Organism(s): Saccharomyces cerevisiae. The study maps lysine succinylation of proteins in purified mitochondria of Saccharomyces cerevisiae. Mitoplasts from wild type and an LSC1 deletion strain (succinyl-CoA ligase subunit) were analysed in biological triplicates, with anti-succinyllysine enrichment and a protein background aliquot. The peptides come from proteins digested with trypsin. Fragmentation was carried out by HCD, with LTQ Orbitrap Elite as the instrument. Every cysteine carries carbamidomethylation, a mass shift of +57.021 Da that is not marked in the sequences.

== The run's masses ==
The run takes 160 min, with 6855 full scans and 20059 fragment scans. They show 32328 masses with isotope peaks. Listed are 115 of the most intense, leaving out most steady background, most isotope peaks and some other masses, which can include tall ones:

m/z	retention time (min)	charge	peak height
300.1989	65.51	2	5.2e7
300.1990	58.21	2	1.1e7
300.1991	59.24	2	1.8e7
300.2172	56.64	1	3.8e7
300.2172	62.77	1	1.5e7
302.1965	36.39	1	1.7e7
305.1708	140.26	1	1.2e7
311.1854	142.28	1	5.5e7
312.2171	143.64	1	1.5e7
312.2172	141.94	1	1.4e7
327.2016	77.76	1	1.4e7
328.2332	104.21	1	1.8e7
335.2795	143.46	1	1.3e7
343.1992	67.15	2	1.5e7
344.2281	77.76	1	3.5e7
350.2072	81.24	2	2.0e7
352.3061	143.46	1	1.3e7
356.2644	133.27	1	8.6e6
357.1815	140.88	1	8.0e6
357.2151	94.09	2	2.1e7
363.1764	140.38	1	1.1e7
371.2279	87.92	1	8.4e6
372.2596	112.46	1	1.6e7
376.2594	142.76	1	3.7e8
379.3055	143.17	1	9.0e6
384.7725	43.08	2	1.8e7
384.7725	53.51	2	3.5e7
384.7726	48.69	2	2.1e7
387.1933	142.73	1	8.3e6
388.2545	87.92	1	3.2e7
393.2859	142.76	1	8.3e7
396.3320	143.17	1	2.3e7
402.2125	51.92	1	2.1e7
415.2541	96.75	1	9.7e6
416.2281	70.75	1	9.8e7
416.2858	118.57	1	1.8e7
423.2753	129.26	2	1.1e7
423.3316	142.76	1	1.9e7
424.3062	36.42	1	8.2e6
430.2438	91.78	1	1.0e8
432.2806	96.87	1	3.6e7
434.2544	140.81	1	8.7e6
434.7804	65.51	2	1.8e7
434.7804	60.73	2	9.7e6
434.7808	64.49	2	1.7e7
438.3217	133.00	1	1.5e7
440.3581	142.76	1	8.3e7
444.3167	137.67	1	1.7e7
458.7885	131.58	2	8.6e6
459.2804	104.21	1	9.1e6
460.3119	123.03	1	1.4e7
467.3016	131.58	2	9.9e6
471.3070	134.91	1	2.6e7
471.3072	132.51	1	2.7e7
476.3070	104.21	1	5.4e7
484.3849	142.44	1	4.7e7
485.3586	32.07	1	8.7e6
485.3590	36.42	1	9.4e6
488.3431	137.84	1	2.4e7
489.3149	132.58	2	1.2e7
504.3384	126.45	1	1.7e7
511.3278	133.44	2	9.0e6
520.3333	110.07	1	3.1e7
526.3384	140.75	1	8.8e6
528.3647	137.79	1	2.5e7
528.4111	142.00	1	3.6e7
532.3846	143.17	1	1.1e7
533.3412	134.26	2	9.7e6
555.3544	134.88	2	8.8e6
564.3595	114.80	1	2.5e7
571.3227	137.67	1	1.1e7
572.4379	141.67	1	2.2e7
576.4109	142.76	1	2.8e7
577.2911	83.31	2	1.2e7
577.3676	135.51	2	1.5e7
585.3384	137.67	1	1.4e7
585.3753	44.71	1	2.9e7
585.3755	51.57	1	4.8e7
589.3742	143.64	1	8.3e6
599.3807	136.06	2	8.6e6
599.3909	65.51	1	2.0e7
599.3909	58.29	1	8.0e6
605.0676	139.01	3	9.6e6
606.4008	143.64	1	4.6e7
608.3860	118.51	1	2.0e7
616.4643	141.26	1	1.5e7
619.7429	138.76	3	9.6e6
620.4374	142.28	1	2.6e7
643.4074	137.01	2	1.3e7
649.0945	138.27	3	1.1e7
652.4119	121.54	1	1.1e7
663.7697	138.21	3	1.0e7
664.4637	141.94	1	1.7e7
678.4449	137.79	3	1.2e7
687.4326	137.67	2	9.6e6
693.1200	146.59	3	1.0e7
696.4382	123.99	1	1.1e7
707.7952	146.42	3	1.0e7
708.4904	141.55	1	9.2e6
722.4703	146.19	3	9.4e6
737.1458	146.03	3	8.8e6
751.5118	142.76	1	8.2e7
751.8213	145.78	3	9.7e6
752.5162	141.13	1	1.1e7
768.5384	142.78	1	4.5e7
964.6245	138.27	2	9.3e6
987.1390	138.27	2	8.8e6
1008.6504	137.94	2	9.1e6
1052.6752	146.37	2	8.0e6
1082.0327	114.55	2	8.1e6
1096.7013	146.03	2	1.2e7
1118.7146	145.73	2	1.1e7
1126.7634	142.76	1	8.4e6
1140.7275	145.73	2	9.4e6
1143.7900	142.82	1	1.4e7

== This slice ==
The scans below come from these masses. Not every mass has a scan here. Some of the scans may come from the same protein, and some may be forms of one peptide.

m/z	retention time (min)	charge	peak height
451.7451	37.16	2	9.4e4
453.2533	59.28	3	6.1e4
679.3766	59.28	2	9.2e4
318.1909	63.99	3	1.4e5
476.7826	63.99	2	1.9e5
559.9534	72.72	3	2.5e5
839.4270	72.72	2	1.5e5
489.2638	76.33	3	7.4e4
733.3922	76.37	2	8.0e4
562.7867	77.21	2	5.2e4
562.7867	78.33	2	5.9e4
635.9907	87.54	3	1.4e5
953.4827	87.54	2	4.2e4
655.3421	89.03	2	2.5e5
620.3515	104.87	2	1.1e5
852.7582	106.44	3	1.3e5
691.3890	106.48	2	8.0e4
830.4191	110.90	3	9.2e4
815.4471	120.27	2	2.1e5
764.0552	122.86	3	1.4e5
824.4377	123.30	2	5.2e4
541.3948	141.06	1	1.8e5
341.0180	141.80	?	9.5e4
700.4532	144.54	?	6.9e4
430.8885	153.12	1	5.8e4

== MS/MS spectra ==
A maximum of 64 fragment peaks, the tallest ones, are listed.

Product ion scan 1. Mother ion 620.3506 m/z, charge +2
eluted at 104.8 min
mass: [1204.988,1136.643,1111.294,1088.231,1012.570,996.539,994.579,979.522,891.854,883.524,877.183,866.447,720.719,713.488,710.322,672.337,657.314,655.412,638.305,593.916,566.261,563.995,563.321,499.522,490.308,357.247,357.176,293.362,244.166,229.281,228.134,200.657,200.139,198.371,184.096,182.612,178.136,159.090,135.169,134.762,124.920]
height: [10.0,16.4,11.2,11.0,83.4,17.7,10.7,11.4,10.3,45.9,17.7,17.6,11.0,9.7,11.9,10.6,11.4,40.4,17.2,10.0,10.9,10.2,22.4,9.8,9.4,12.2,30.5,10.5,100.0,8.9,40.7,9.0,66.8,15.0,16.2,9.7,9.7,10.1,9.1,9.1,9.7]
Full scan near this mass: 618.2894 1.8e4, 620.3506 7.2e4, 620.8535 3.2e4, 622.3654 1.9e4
Rank 1: NLEK[+100.0160]ANLLPK [probable, 90%]
Assignments:
mz,ion
244.166,y2
1012.570,y8
200.139,a2
883.524,y7
228.134,b2
655.412,y6
357.176,b3
563.321,y9 2+
996.539,b8
638.305,b5-H2O
357.247,y3
979.522,b8-NH3

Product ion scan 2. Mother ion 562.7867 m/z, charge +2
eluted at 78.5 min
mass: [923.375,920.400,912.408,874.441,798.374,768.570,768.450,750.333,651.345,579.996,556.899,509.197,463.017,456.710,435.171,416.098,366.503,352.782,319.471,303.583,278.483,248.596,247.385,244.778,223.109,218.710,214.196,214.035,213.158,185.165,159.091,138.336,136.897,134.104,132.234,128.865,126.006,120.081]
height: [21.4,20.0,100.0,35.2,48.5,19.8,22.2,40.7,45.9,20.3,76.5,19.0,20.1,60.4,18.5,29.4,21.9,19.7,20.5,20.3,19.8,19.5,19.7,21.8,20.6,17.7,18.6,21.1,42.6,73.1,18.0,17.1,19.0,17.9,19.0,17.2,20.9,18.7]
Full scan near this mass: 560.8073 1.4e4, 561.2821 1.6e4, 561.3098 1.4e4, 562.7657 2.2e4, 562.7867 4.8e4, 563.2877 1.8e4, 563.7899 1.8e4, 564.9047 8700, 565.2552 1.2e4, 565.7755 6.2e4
Rank 1: unknown

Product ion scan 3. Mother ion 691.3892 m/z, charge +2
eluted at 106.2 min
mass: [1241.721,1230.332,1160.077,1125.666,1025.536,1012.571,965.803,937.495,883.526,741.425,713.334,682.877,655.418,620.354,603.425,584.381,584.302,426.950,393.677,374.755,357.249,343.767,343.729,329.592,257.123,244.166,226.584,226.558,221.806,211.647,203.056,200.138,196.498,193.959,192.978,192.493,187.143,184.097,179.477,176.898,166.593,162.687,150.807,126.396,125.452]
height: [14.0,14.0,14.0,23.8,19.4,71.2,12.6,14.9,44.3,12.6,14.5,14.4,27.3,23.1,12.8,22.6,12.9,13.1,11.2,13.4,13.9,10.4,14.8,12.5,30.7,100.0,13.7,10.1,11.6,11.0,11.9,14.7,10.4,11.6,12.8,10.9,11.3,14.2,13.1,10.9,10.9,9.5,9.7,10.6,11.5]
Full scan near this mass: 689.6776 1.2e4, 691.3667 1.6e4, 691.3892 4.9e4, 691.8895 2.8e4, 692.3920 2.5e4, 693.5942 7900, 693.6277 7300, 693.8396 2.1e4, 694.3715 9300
Relative to scan 1, the neutral mass is about 142.08 Da heavier. The peaks in common include scan 1's y2, y3, y6, y7 and y8.
Rank 1: AANLEK[+100.0160]ANLLPK [probable, 90%]
Assignments:
mz,ion
244.166,y2
1012.571,y8
883.526,y7
257.123,b3
655.418,y6
1125.666,y9
620.354,y10 2+
584.381,y5
1025.536,b9
682.877,precursor-NH3 2+
357.249,y3

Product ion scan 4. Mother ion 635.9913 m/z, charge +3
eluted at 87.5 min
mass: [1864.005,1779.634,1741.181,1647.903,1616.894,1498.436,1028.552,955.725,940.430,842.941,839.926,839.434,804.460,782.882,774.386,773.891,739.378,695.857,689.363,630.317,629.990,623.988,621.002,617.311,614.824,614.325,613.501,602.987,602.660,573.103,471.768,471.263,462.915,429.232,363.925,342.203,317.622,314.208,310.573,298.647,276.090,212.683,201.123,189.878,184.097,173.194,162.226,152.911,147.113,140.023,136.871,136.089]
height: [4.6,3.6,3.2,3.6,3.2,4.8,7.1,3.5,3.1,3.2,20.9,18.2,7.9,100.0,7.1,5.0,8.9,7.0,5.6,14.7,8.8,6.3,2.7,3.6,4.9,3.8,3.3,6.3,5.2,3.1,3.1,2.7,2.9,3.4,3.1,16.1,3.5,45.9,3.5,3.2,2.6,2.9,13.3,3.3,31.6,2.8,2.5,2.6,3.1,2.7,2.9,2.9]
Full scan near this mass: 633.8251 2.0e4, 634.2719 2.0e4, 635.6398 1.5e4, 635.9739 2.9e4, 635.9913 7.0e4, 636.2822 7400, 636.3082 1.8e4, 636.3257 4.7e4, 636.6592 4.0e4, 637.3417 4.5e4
Rank 1: K[+100.0160]LSSYAQSHLENTSIK [confident, 99%]
Assignments:
mz,ion
782.882,y14 2+
314.208,a2
839.434,y15 2+
342.203,b2
630.317,precursor-NH3 3+
201.123,a1
739.378,y13 2+
629.990,precursor-H2O 3+
804.460,y7
774.386,y14-NH3 2+
1028.552,y9
695.857,y12 2+
773.891,y14-H2O 2+
614.824,y11 2+ iso1
614.325,y11 2+
429.232,b3
147.113,y1
471.768,y8 2+ iso1
471.263,y8 2+

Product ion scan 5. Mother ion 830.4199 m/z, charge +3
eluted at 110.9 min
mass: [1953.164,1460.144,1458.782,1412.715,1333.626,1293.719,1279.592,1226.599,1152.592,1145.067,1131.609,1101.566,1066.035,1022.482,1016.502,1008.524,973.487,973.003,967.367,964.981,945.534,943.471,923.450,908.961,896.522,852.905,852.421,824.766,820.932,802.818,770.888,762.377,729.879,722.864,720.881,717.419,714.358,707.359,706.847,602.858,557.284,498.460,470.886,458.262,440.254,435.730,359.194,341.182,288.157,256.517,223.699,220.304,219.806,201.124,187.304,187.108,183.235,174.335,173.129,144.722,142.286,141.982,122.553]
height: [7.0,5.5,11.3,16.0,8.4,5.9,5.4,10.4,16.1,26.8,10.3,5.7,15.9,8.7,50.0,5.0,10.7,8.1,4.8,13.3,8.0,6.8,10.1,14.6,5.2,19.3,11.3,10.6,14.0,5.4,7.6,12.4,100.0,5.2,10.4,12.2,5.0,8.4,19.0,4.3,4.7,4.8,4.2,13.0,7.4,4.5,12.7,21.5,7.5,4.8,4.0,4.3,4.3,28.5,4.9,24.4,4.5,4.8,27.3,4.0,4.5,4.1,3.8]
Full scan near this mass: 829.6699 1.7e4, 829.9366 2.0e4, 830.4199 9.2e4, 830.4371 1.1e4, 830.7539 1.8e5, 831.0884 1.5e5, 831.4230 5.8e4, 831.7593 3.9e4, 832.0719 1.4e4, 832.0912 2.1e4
Rank 1: SLSAVSQLYQPENHLGLHQAEPA [probable, 90%]
Assignments:
mz,ion
1016.502,y18 2+
201.124,b2
173.129,a2
1145.067,y21 2+
187.108,y2
341.182,b4-H2O
706.847,y13 2+
1412.715,y13
1066.035,y19 2+
908.961,y16 2+
458.262,b5
359.194,b4
762.377,y14-NH3 2+
852.421,y15 2+
770.888,y14 2+
288.157,b3
440.254,b5-H2O
1101.566,y20 2+

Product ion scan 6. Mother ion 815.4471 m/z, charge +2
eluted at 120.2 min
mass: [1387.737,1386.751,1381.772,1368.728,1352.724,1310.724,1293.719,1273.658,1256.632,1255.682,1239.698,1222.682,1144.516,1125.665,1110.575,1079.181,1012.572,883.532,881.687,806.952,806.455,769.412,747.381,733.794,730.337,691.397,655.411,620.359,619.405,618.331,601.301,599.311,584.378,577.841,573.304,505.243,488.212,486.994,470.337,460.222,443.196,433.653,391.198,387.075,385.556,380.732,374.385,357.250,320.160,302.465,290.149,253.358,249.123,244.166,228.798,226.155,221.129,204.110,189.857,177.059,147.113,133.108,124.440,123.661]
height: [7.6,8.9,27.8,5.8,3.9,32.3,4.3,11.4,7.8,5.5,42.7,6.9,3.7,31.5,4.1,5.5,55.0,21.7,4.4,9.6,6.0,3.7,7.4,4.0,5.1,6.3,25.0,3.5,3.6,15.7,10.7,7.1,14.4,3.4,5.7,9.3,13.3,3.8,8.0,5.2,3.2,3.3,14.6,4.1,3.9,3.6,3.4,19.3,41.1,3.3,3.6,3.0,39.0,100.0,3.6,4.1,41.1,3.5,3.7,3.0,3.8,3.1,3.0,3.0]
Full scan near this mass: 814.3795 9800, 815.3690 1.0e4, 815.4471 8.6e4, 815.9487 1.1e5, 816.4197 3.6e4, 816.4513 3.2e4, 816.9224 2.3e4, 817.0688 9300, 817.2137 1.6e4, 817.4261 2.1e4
Compared with scan 3, this peptide measures about 248.12 Da heavier. Shared peaks include that scan's y2, y3, y5, y6, y7, y8, y9 and y10 2+. Shifted by that mass: scan 3's b3 to 505.243 (b5 here), b9 to 1273.658 (b11 here).
Rank 1: TFAANLEK[+100.0160]ANLLPK [confident, 99%]
Assignments:
mz,ion
244.166,y2
1012.572,y8
1239.698,y10
221.129,a2
320.160,b3
249.123,b2
1310.724,y11
1125.665,y9
1381.772,y12
655.411,y6
883.532,y7
357.250,y3
618.331,b6
391.198,b4
584.378,y5
488.212,b5-NH3
1273.658,b11
601.301,b6-NH3
806.952,precursor-H2O 2+ iso1
505.243,b5
1386.751,b12
470.337,y4
1256.632,b11-NH3
747.381,b7
1222.682,y10-NH3
691.397,y12 2+
806.455,precursor-H2O 2+
1368.728,b12-H2O
730.337,b7-NH3
1293.719,y11-NH3
226.155,y2-H2O
147.113,y1
290.149,int. FAA
620.359,y10 2+

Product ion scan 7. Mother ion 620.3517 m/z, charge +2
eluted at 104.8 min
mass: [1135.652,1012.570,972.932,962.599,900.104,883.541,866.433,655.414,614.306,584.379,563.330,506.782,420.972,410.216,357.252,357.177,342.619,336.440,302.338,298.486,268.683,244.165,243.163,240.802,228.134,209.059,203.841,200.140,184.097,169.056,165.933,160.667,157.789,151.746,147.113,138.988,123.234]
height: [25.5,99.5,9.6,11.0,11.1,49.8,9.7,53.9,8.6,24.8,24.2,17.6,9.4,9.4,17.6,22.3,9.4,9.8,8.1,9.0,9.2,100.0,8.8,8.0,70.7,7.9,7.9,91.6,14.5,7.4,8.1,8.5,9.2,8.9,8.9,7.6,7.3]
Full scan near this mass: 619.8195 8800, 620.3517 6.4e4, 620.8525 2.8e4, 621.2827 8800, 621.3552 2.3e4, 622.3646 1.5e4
Same precursor as scan 1 and at about the same time. The peaks in common include that scan's b2, b3, y2, y3, y6, y8 and y9 2+.
Rank 1: NLEK[+100.0160]ANLLPK [probable, 90%]
Assignments:
mz,ion
244.165,y2
1012.570,y8
200.140,a2
228.134,b2
655.414,y6
584.379,y5
563.330,y9 2+
357.177,b3
506.782,y8 2+
357.252,y3
866.433,b7-NH3
147.113,y1

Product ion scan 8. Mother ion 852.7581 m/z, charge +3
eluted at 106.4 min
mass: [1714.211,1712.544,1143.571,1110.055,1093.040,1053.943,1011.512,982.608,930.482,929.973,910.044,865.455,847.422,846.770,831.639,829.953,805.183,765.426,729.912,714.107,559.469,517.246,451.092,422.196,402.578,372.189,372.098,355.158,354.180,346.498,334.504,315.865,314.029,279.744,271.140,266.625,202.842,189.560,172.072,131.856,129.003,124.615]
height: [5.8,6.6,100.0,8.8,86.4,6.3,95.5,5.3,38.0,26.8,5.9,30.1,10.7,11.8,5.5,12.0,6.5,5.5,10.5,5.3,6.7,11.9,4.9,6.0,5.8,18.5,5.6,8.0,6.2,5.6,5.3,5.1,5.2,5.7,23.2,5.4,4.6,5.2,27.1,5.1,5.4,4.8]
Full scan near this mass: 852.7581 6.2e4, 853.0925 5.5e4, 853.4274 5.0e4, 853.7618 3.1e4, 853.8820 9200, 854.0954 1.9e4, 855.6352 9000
Rank 1: GNVTYYEAEATSINPDRNTVTIK [probable, 90%]
Assignments:
mz,ion
1143.571,y20 2+
1011.512,y18 2+
1093.040,y19 2+
930.482,y17 2+ iso1
865.455,y16 2+
172.072,b2
929.973,y17 2+
271.140,b3
372.189,b4
829.953,y15 2+
517.246,b5-H2O
846.770,precursor-H2O 3+
729.912,y13 2+
355.158,b4-NH3
354.180,b4-H2O
765.426,y14 2+

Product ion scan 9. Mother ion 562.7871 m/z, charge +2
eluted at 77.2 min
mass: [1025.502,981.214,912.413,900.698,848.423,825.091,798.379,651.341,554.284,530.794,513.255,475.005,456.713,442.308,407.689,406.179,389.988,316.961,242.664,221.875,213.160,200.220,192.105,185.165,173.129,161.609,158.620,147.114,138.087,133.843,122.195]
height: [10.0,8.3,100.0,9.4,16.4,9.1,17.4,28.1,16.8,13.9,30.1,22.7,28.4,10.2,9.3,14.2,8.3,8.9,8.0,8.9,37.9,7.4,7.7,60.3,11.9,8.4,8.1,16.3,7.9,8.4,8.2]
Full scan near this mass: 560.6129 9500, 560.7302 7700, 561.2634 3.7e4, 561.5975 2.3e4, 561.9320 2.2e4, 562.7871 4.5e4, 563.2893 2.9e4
Rank 1: VLNM[+15.9949]FEK[+100.0160]K [probable, 85%] or VLNM[+15.9949]FEKK[+100.0160] [unlikely, 5%]
The peaks do not settle the modification site.
Assignments (first sequence):
mz,ion
912.413,y6
185.165,a2
213.160,b2
513.255,y7 2+
456.713,y6 2+
651.341,y4
798.379,y5
554.284,precursor-NH3 2+
848.423,y6-CH4SO
147.114,y1
530.794,precursor-CH4SO 2+
1025.502,y7

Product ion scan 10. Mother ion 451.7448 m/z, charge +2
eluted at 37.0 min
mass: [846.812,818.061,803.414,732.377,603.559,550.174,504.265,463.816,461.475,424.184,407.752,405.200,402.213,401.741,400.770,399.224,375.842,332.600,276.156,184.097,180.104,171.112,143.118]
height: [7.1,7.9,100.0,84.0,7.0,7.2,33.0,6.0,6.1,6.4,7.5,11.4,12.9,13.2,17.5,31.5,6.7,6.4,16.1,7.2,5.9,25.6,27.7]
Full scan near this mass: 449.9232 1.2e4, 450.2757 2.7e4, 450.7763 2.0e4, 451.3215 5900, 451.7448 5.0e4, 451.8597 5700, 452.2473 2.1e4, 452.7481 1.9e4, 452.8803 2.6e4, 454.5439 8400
Rank 1: VAK[+100.0160]VEEK [probable, 90%]
Assignments:
mz,ion
803.414,y6
732.377,y5
504.265,y4
399.224,b3
143.118,a2
171.112,b2
276.156,y2
402.213,y6 2+
405.200,y3

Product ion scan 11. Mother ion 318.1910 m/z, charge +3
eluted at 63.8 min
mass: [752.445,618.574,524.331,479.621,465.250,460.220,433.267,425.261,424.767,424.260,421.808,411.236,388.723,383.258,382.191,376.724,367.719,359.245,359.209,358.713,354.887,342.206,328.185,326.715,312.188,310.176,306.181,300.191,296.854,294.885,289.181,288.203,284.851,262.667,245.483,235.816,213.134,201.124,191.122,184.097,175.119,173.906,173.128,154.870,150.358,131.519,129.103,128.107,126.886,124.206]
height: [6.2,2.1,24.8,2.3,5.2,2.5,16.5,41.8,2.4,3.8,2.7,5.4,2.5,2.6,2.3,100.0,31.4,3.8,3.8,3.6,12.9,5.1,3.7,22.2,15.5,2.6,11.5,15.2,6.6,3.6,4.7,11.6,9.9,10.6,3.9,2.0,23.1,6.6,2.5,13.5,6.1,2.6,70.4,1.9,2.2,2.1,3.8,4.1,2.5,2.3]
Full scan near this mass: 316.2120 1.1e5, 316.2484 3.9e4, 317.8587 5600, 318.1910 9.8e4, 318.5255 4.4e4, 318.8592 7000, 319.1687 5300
Rank 1: SIK[+100.0160]VHLR [probable, 90%]
Assignments:
mz,ion
376.724,y5 2+
173.128,a2
425.261,y3
524.331,y4
213.134,y3 2+
433.267,y6 2+
312.188,precursor-H2O 3+
300.191,int. K[+100.0160]V-CO
288.203,y2
262.667,y4 2+
201.124,b2
752.445,y5
175.119,y1
342.206,int. IK[+100.0160]
289.181,y6 3+
328.185,int. K[+100.0160]V

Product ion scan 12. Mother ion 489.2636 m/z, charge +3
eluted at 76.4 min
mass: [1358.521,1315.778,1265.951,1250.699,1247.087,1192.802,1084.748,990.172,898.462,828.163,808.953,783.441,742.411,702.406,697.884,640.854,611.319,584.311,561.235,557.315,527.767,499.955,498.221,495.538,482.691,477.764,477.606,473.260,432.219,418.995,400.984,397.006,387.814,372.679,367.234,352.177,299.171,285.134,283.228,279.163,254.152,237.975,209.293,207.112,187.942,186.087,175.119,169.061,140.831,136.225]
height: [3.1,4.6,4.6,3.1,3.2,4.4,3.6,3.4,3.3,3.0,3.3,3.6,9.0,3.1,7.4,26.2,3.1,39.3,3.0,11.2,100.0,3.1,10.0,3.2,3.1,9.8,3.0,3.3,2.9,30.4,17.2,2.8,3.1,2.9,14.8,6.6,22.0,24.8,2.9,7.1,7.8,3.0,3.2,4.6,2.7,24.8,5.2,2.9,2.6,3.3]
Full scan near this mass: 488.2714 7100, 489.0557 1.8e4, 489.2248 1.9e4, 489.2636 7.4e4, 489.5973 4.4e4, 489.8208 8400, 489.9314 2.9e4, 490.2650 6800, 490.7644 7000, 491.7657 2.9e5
Rank 1: ANLLPK[+100.0160]GDPERR [confident, 99%]
Assignments:
mz,ion
527.767,y8 2+
584.311,y9 2+
640.854,y10 2+
186.087,b2
299.171,b3
557.315,y4
498.221,int. PK[+100.0160]GD
279.163,y4 2+
175.119,y1
169.061,b2-NH3

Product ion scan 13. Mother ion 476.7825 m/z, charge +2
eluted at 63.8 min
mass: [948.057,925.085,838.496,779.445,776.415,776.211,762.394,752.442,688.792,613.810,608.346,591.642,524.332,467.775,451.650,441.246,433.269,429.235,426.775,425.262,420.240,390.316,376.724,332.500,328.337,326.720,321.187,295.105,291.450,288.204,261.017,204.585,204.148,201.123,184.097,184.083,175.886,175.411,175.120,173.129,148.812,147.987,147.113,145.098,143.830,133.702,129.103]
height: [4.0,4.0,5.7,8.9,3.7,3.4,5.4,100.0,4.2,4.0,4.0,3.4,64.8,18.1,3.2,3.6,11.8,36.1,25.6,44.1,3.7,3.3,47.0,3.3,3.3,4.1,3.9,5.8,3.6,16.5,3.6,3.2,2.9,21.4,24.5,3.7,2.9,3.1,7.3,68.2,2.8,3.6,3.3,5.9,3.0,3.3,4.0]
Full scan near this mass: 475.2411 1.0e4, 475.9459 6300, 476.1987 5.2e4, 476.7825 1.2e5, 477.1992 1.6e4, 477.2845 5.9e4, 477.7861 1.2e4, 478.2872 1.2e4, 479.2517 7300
Same neutral mass as scan 11, in a different charge state and at about the same time. Shared peaks include that scan's b2, y1, y2, y3, y4, y5, y5 2+ and y6 2+.
Rank 1: SIK[+100.0160]VHLR [probable, 90%]
Assignments:
mz,ion
752.442,y5
173.129,a2
524.332,y4
376.724,y5 2+
425.262,y3
429.235,b3
201.123,b2
467.775,precursor-H2O 2+
288.204,y2
433.269,y6 2+
175.120,y1

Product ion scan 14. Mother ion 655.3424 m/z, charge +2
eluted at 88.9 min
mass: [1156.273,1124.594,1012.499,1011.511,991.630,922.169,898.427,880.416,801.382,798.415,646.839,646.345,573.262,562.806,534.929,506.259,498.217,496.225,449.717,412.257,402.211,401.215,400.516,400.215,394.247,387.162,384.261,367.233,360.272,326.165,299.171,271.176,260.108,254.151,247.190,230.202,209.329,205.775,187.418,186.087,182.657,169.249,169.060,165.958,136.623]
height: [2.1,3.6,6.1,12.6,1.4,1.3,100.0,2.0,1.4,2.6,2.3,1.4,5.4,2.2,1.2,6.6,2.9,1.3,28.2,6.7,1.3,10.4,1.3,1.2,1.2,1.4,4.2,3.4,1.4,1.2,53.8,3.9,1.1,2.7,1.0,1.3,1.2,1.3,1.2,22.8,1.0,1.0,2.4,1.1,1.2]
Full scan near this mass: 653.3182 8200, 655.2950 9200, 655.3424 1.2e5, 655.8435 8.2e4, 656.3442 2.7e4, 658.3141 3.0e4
Against scan 12, the neutral mass is about 156.10 Da lighter. Recurring here: scan 12's b2 and b3. Shifted by that mass, divided by the ion's charge: that scan's y4 to 401.215 (y3 here), y8 2+ to 449.717 (y7 2+ here), y9 2+ to 506.259 (y8 2+ here), y10 2+ to 562.806 (y9 2+ here).
Rank 1: ANLLPK[+100.0160]GDPER [confident, 99%]
Assignments:
mz,ion
898.427,y7
299.171,b3
449.717,y7 2+
186.087,b2
1011.511,y8
401.215,y3
412.257,b4
506.259,y8 2+
573.262,y5
384.261,a4
271.176,a3
1124.594,y9
498.217,int. PK[+100.0160]GD
169.060,b2-NH3
562.806,y9 2+
880.416,y7-H2O
394.247,b4-H2O

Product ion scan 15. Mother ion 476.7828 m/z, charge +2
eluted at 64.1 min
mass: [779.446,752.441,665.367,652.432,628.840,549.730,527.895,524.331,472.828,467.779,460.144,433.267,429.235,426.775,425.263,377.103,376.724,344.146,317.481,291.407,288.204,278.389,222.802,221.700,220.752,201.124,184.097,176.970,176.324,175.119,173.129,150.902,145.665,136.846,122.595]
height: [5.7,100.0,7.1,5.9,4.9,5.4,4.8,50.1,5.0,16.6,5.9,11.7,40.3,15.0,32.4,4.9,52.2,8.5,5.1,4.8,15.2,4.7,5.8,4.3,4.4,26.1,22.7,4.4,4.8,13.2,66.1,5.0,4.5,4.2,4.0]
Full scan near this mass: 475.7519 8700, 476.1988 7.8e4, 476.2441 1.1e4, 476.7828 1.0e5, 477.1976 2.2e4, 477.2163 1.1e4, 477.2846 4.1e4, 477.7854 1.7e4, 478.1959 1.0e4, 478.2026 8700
The same neutral mass as scan 11, in a different charge state and at about the same time. The peaks in common include scan 11's b2, y1, y2, y3, y4, y5, y5 2+ and y6 2+.
Rank 1: SIK[+100.0160]VHLR [probable, 90%]
Assignments:
mz,ion
752.441,y5
173.129,a2
376.724,y5 2+
524.331,y4
429.235,b3
425.263,y3
201.124,b2
467.779,precursor-H2O 2+
288.204,y2
175.119,y1
433.267,y6 2+
665.367,b5

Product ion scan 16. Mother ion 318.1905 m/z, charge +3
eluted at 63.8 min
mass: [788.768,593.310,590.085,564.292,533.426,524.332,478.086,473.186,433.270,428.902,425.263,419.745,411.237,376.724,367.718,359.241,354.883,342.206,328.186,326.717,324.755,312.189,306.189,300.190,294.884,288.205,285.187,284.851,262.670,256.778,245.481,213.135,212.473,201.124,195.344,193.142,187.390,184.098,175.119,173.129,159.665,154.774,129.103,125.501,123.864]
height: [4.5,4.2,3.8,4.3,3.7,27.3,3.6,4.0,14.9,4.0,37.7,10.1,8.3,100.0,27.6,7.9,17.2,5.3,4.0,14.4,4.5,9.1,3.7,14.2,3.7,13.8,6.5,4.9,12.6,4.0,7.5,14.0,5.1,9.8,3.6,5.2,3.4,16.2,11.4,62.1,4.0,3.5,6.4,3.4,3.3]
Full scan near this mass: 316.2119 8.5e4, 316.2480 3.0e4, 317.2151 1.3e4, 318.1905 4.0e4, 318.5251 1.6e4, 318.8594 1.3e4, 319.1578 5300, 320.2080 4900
The same neutral mass as scan 13, at another charge and at about the same time. The peaks in common include scan 13's b2, y1, y2, y3, y4, y5 2+ and y6 2+.
Rank 1: SIK[+100.0160]VHLR [probable, 90%]
Assignments:
mz,ion
376.724,y5 2+
173.129,a2
425.263,y3
524.332,y4
433.270,y6 2+
213.135,y3 2+
288.205,y2
262.670,y4 2+
175.119,y1
201.124,b2
312.189,precursor-H2O 3+
342.206,int. IK[+100.0160]
328.186,int. K[+100.0160]V

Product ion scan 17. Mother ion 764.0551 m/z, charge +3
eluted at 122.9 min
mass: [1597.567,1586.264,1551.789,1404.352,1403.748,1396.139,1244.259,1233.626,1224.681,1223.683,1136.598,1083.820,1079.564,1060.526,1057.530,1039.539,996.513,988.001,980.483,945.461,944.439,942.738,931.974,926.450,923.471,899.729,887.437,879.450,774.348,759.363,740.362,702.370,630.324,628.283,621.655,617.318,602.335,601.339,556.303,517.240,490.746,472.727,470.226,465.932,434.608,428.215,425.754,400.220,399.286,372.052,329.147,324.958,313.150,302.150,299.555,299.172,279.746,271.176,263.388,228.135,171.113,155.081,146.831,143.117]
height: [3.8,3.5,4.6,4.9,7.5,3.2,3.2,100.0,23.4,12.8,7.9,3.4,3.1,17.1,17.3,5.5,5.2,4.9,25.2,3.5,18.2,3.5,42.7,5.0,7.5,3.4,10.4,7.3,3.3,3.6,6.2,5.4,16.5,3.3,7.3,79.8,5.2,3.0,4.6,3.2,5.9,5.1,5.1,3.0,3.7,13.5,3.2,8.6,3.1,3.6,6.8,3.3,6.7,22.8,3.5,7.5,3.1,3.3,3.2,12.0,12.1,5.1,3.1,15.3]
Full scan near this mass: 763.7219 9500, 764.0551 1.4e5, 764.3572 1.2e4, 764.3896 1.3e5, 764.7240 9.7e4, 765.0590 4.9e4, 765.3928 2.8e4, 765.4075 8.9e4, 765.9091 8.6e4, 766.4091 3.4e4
Rank 1: AVGAEPNTFGIPGVTDYGHFLK [confident, 99%]
Assignments:
mz,ion
1233.626,y11
617.318,y11 2+
931.974,y17 2+
980.483,y8
944.439,b10
1057.530,b11
1060.526,y20 2+
630.324,int. PNTFGI
143.117,a2
428.215,b5
171.113,b2
228.135,b3
887.437,b9
400.220,a5
1403.748,y13
299.172,b4
923.471,y17-NH3 2+
879.450,y7
313.150,int. PNT
740.362,b8
490.746,y8 2+
1039.539,b11-H2O
702.370,y13 2+
996.513,y18 2+
470.226,int. PGVTD
155.081,int. PG
926.450,b10-H2O
271.176,a4
517.240,int. PNTFG
1079.564,y9
601.339,y5

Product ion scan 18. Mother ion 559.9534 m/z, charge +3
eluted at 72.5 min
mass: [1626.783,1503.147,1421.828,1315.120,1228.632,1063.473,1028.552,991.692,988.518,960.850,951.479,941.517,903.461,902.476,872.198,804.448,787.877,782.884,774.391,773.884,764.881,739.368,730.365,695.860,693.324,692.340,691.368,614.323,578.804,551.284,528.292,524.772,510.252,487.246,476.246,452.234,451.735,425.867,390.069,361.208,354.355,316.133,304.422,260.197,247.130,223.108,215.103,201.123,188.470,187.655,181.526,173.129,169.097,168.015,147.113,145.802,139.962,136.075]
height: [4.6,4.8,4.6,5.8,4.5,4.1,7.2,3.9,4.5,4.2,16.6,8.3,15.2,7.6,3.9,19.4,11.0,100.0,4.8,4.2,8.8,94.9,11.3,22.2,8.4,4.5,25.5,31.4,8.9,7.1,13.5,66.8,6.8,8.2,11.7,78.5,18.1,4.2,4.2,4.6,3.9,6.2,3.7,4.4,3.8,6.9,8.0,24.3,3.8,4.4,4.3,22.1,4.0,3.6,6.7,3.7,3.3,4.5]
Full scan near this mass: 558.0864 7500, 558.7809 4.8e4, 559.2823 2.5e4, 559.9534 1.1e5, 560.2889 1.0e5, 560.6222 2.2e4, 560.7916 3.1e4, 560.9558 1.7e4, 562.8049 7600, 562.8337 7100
Relative to scan 4, the neutral mass is about 228.11 Da lighter. Recurring here: that scan's y1, y7, y9, y11 2+, y12 2+, y13 2+ and y14 2+. Moved by the same mass: scan 4's b3 to 201.123 (b2 here).
Rank 1: LSSYAQSHLENTSIK [confident, 99%]
Assignments:
mz,ion
782.884,y14 2+
739.368,y13 2+
614.323,y11 2+
691.368,y6
201.123,b2
695.860,y12 2+
173.129,a2
804.448,y7
730.365,y13-H2O 2+
578.804,y10 2+
941.517,y8
1028.552,y9
147.113,y1
774.391,y14-H2O 2+ iso1
136.075,imm. Y
260.197,y2
773.884,y14-H2O 2+

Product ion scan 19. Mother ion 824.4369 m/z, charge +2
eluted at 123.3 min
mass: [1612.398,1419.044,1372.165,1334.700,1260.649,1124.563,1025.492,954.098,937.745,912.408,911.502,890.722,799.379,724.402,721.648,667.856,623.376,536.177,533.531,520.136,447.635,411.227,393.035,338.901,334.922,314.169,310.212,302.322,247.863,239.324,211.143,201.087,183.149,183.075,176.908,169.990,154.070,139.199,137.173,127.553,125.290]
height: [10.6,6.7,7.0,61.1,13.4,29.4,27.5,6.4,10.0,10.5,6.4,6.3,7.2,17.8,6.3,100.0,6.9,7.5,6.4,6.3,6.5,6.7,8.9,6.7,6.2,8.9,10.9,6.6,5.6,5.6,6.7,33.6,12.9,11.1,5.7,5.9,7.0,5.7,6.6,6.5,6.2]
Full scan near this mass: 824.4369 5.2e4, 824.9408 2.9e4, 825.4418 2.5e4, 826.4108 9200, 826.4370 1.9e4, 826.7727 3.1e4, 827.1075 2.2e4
Rank 1: EALPIVLNM[+15.9949]FEK[+100.0160]K [possible, 60%] or EALPIVLNM[+15.9949]FEKK[+100.0160] [unlikely, 30%]
The peaks do not settle the modification site.
Assignments (first sequence):
mz,ion
667.856,y10 2+
1334.700,y10
201.087,b2
1124.563,y8
1025.492,y7
724.402,y11 2+
183.149,int. LP-CO
183.075,b2-H2O
310.212,int. PIV
912.408,y6
314.169,b3
623.376,b6
411.227,b4
211.143,int. LP

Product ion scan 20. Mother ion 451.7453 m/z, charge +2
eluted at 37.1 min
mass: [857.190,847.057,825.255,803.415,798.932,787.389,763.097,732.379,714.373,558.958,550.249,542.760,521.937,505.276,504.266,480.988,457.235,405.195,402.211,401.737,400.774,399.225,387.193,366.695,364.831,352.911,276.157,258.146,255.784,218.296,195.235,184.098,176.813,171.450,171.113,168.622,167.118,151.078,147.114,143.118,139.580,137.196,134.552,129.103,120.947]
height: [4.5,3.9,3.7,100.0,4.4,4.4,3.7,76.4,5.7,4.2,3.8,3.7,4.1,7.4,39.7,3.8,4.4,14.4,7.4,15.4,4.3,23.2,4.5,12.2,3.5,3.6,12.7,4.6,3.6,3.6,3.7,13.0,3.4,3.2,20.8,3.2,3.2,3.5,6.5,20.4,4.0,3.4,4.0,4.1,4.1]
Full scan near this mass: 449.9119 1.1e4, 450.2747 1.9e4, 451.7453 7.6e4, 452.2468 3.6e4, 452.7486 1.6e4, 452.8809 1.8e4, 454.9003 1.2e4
The same precursor as scan 10 and at about the same time. Recurring here: that scan's b2, b3, y2, y3, y4, y5, y6 and y6 2+.
Rank 1: VAK[+100.0160]VEEK [probable, 90%]
Assignments:
mz,ion
803.415,y6
732.379,y5
504.266,y4
399.225,b3
171.113,b2
143.118,a2
405.195,y3
276.157,y2
366.695,y5 2+
402.211,y6 2+
147.114,y1
714.373,y5-H2O
258.146,y2-H2O
387.193,y3-H2O
129.103,y1-H2O

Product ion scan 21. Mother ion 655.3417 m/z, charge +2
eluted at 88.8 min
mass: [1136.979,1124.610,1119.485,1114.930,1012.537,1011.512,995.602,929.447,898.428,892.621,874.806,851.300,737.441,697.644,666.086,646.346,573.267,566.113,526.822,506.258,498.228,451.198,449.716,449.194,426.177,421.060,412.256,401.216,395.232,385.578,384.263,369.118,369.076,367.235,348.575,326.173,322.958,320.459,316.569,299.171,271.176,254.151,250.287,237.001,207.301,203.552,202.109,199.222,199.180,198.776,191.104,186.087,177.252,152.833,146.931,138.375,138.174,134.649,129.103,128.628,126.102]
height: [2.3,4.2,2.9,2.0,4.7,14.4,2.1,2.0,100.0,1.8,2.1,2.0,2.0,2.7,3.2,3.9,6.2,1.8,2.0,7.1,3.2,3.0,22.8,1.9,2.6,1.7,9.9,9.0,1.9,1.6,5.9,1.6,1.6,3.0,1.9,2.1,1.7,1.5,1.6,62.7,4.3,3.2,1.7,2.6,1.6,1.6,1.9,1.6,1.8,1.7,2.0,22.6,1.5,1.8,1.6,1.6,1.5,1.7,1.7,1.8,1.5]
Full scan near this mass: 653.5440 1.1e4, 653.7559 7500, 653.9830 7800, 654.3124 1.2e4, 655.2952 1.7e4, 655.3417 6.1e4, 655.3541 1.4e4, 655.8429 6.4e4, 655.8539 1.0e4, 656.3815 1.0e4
Same precursor as scan 14 and at about the same time. Shared peaks include that scan's b3, b4, y3, y5, y7, y7 2+, y8 and y8 2+.
Rank 1: ANLLPK[+100.0160]GDPER [confident, 99%]
Assignments:
mz,ion
898.428,y7
299.171,b3
449.716,y7 2+
186.087,b2
1011.512,y8
412.256,b4
401.216,y3
506.258,y8 2+
573.267,y5
384.263,a4
271.176,a3
498.228,y4-H2O
326.173,int. PK[+100.0160]
395.232,b4-NH3

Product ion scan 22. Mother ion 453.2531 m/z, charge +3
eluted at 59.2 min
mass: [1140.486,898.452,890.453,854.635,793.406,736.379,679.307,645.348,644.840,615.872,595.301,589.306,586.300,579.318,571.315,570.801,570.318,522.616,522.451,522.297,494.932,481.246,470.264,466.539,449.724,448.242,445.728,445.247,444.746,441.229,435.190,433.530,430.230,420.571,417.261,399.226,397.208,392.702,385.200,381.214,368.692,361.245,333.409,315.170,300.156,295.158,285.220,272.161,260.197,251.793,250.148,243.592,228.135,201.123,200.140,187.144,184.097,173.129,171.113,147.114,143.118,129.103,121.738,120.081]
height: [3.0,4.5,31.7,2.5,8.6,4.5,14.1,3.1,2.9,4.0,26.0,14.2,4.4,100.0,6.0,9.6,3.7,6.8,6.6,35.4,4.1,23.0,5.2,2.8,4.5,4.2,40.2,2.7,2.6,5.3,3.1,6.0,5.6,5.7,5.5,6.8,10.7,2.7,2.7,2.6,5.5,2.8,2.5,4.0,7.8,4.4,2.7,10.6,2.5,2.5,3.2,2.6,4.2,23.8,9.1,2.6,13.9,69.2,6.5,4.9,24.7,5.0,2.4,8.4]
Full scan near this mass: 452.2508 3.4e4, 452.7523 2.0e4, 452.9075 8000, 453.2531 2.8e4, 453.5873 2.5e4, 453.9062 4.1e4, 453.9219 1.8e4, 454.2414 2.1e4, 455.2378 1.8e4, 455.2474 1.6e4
Rank 1: SINPDRNTVTIK [confident, 99%]
Assignments:
mz,ion
579.318,y10 2+
173.129,a2
522.297,y9 2+
201.123,b2
570.801,y10-NH3 2+
129.103,y1-H2O
147.114,y1
449.724,b8 2+
315.170,b3
570.318,y10-H2O 2+
361.245,y3
260.197,y2

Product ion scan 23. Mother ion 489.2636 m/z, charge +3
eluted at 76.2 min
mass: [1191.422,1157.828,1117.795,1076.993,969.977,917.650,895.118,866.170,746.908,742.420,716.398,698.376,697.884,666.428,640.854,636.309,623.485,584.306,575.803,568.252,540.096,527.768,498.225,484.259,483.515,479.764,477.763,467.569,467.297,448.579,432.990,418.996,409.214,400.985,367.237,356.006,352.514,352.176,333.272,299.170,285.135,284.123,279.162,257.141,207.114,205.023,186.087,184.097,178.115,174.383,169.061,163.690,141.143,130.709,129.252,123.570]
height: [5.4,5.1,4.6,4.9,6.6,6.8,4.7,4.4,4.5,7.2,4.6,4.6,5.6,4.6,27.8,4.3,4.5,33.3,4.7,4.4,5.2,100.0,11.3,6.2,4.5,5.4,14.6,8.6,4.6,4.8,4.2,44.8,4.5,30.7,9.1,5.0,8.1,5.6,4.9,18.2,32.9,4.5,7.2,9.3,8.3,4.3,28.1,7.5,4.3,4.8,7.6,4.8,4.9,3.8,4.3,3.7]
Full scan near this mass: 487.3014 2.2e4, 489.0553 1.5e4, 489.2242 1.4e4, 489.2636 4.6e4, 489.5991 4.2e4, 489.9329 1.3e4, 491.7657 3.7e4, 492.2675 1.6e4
Same precursor as scan 12 and at about the same time. The peaks in common include scan 12's b2, b3, y4 2+, y8 2+, y9 2+ and y10 2+.
Rank 1: ANLLPK[+100.0160]GDPERR [probable, 90%]
Assignments:
mz,ion
527.768,y8 2+
584.306,y9 2+
186.087,b2
640.854,y10 2+
299.170,b3
169.061,b2-NH3
279.162,y4 2+
697.884,y11 2+
575.803,y9-NH3 2+

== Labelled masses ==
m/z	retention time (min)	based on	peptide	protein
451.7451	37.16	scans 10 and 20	VAK[+100.0160]VEEK	NDI1
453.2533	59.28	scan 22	SINPDRNTVTIK	NDI1
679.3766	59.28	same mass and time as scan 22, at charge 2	SINPDRNTVTIK	NDI1
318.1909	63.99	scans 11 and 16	SIK[+100.0160]VHLR	NDI1
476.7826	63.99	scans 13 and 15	SIK[+100.0160]VHLR	NDI1
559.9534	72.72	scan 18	LSSYAQSHLENTSIK	NDI1
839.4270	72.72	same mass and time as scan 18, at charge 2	LSSYAQSHLENTSIK	NDI1
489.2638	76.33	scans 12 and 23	ANLLPK[+100.0160]GDPERR	NDI1
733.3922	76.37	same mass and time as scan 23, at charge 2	ANLLPK[+100.0160]GDPERR	NDI1
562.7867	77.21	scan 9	VLNM[+15.9949]FEK[+100.0160]K (site uncertain)	NDI1
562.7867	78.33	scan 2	unassigned	-
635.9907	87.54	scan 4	K[+100.0160]LSSYAQSHLENTSIK	NDI1
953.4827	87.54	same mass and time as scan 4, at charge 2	K[+100.0160]LSSYAQSHLENTSIK	NDI1
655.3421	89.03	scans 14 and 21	ANLLPK[+100.0160]GDPER	NDI1
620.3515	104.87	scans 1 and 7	NLEK[+100.0160]ANLLPK	NDI1
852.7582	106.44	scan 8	GNVTYYEAEATSINPDRNTVTIK	NDI1
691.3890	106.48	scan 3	AANLEK[+100.0160]ANLLPK	NDI1
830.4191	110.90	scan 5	SLSAVSQLYQPENHLGLHQAEPA	NDI1
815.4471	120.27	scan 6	TFAANLEK[+100.0160]ANLLPK	NDI1
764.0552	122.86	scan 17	AVGAEPNTFGIPGVTDYGHFLK	NDI1
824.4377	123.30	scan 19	EALPIVLNM[+15.9949]FEK[+100.0160]K (site uncertain)	NDI1
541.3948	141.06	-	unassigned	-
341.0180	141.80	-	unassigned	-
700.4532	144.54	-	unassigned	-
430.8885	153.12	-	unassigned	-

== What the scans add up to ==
- Scans 1, 3, 4, 5, 6, 7, 8, 9, 10, 11, 12, 13, 14, 15, 16, 17, 18, 19, 20, 21, 22 and 23: 15 peptides of Rotenone-insensitive NADH-ubiquinone oxidoreductase, mitochondrial (NDI1, P32340). These scans cover residues 120-165, 175-196, 207-226, 272-303 and 306-312 of its 513 residues.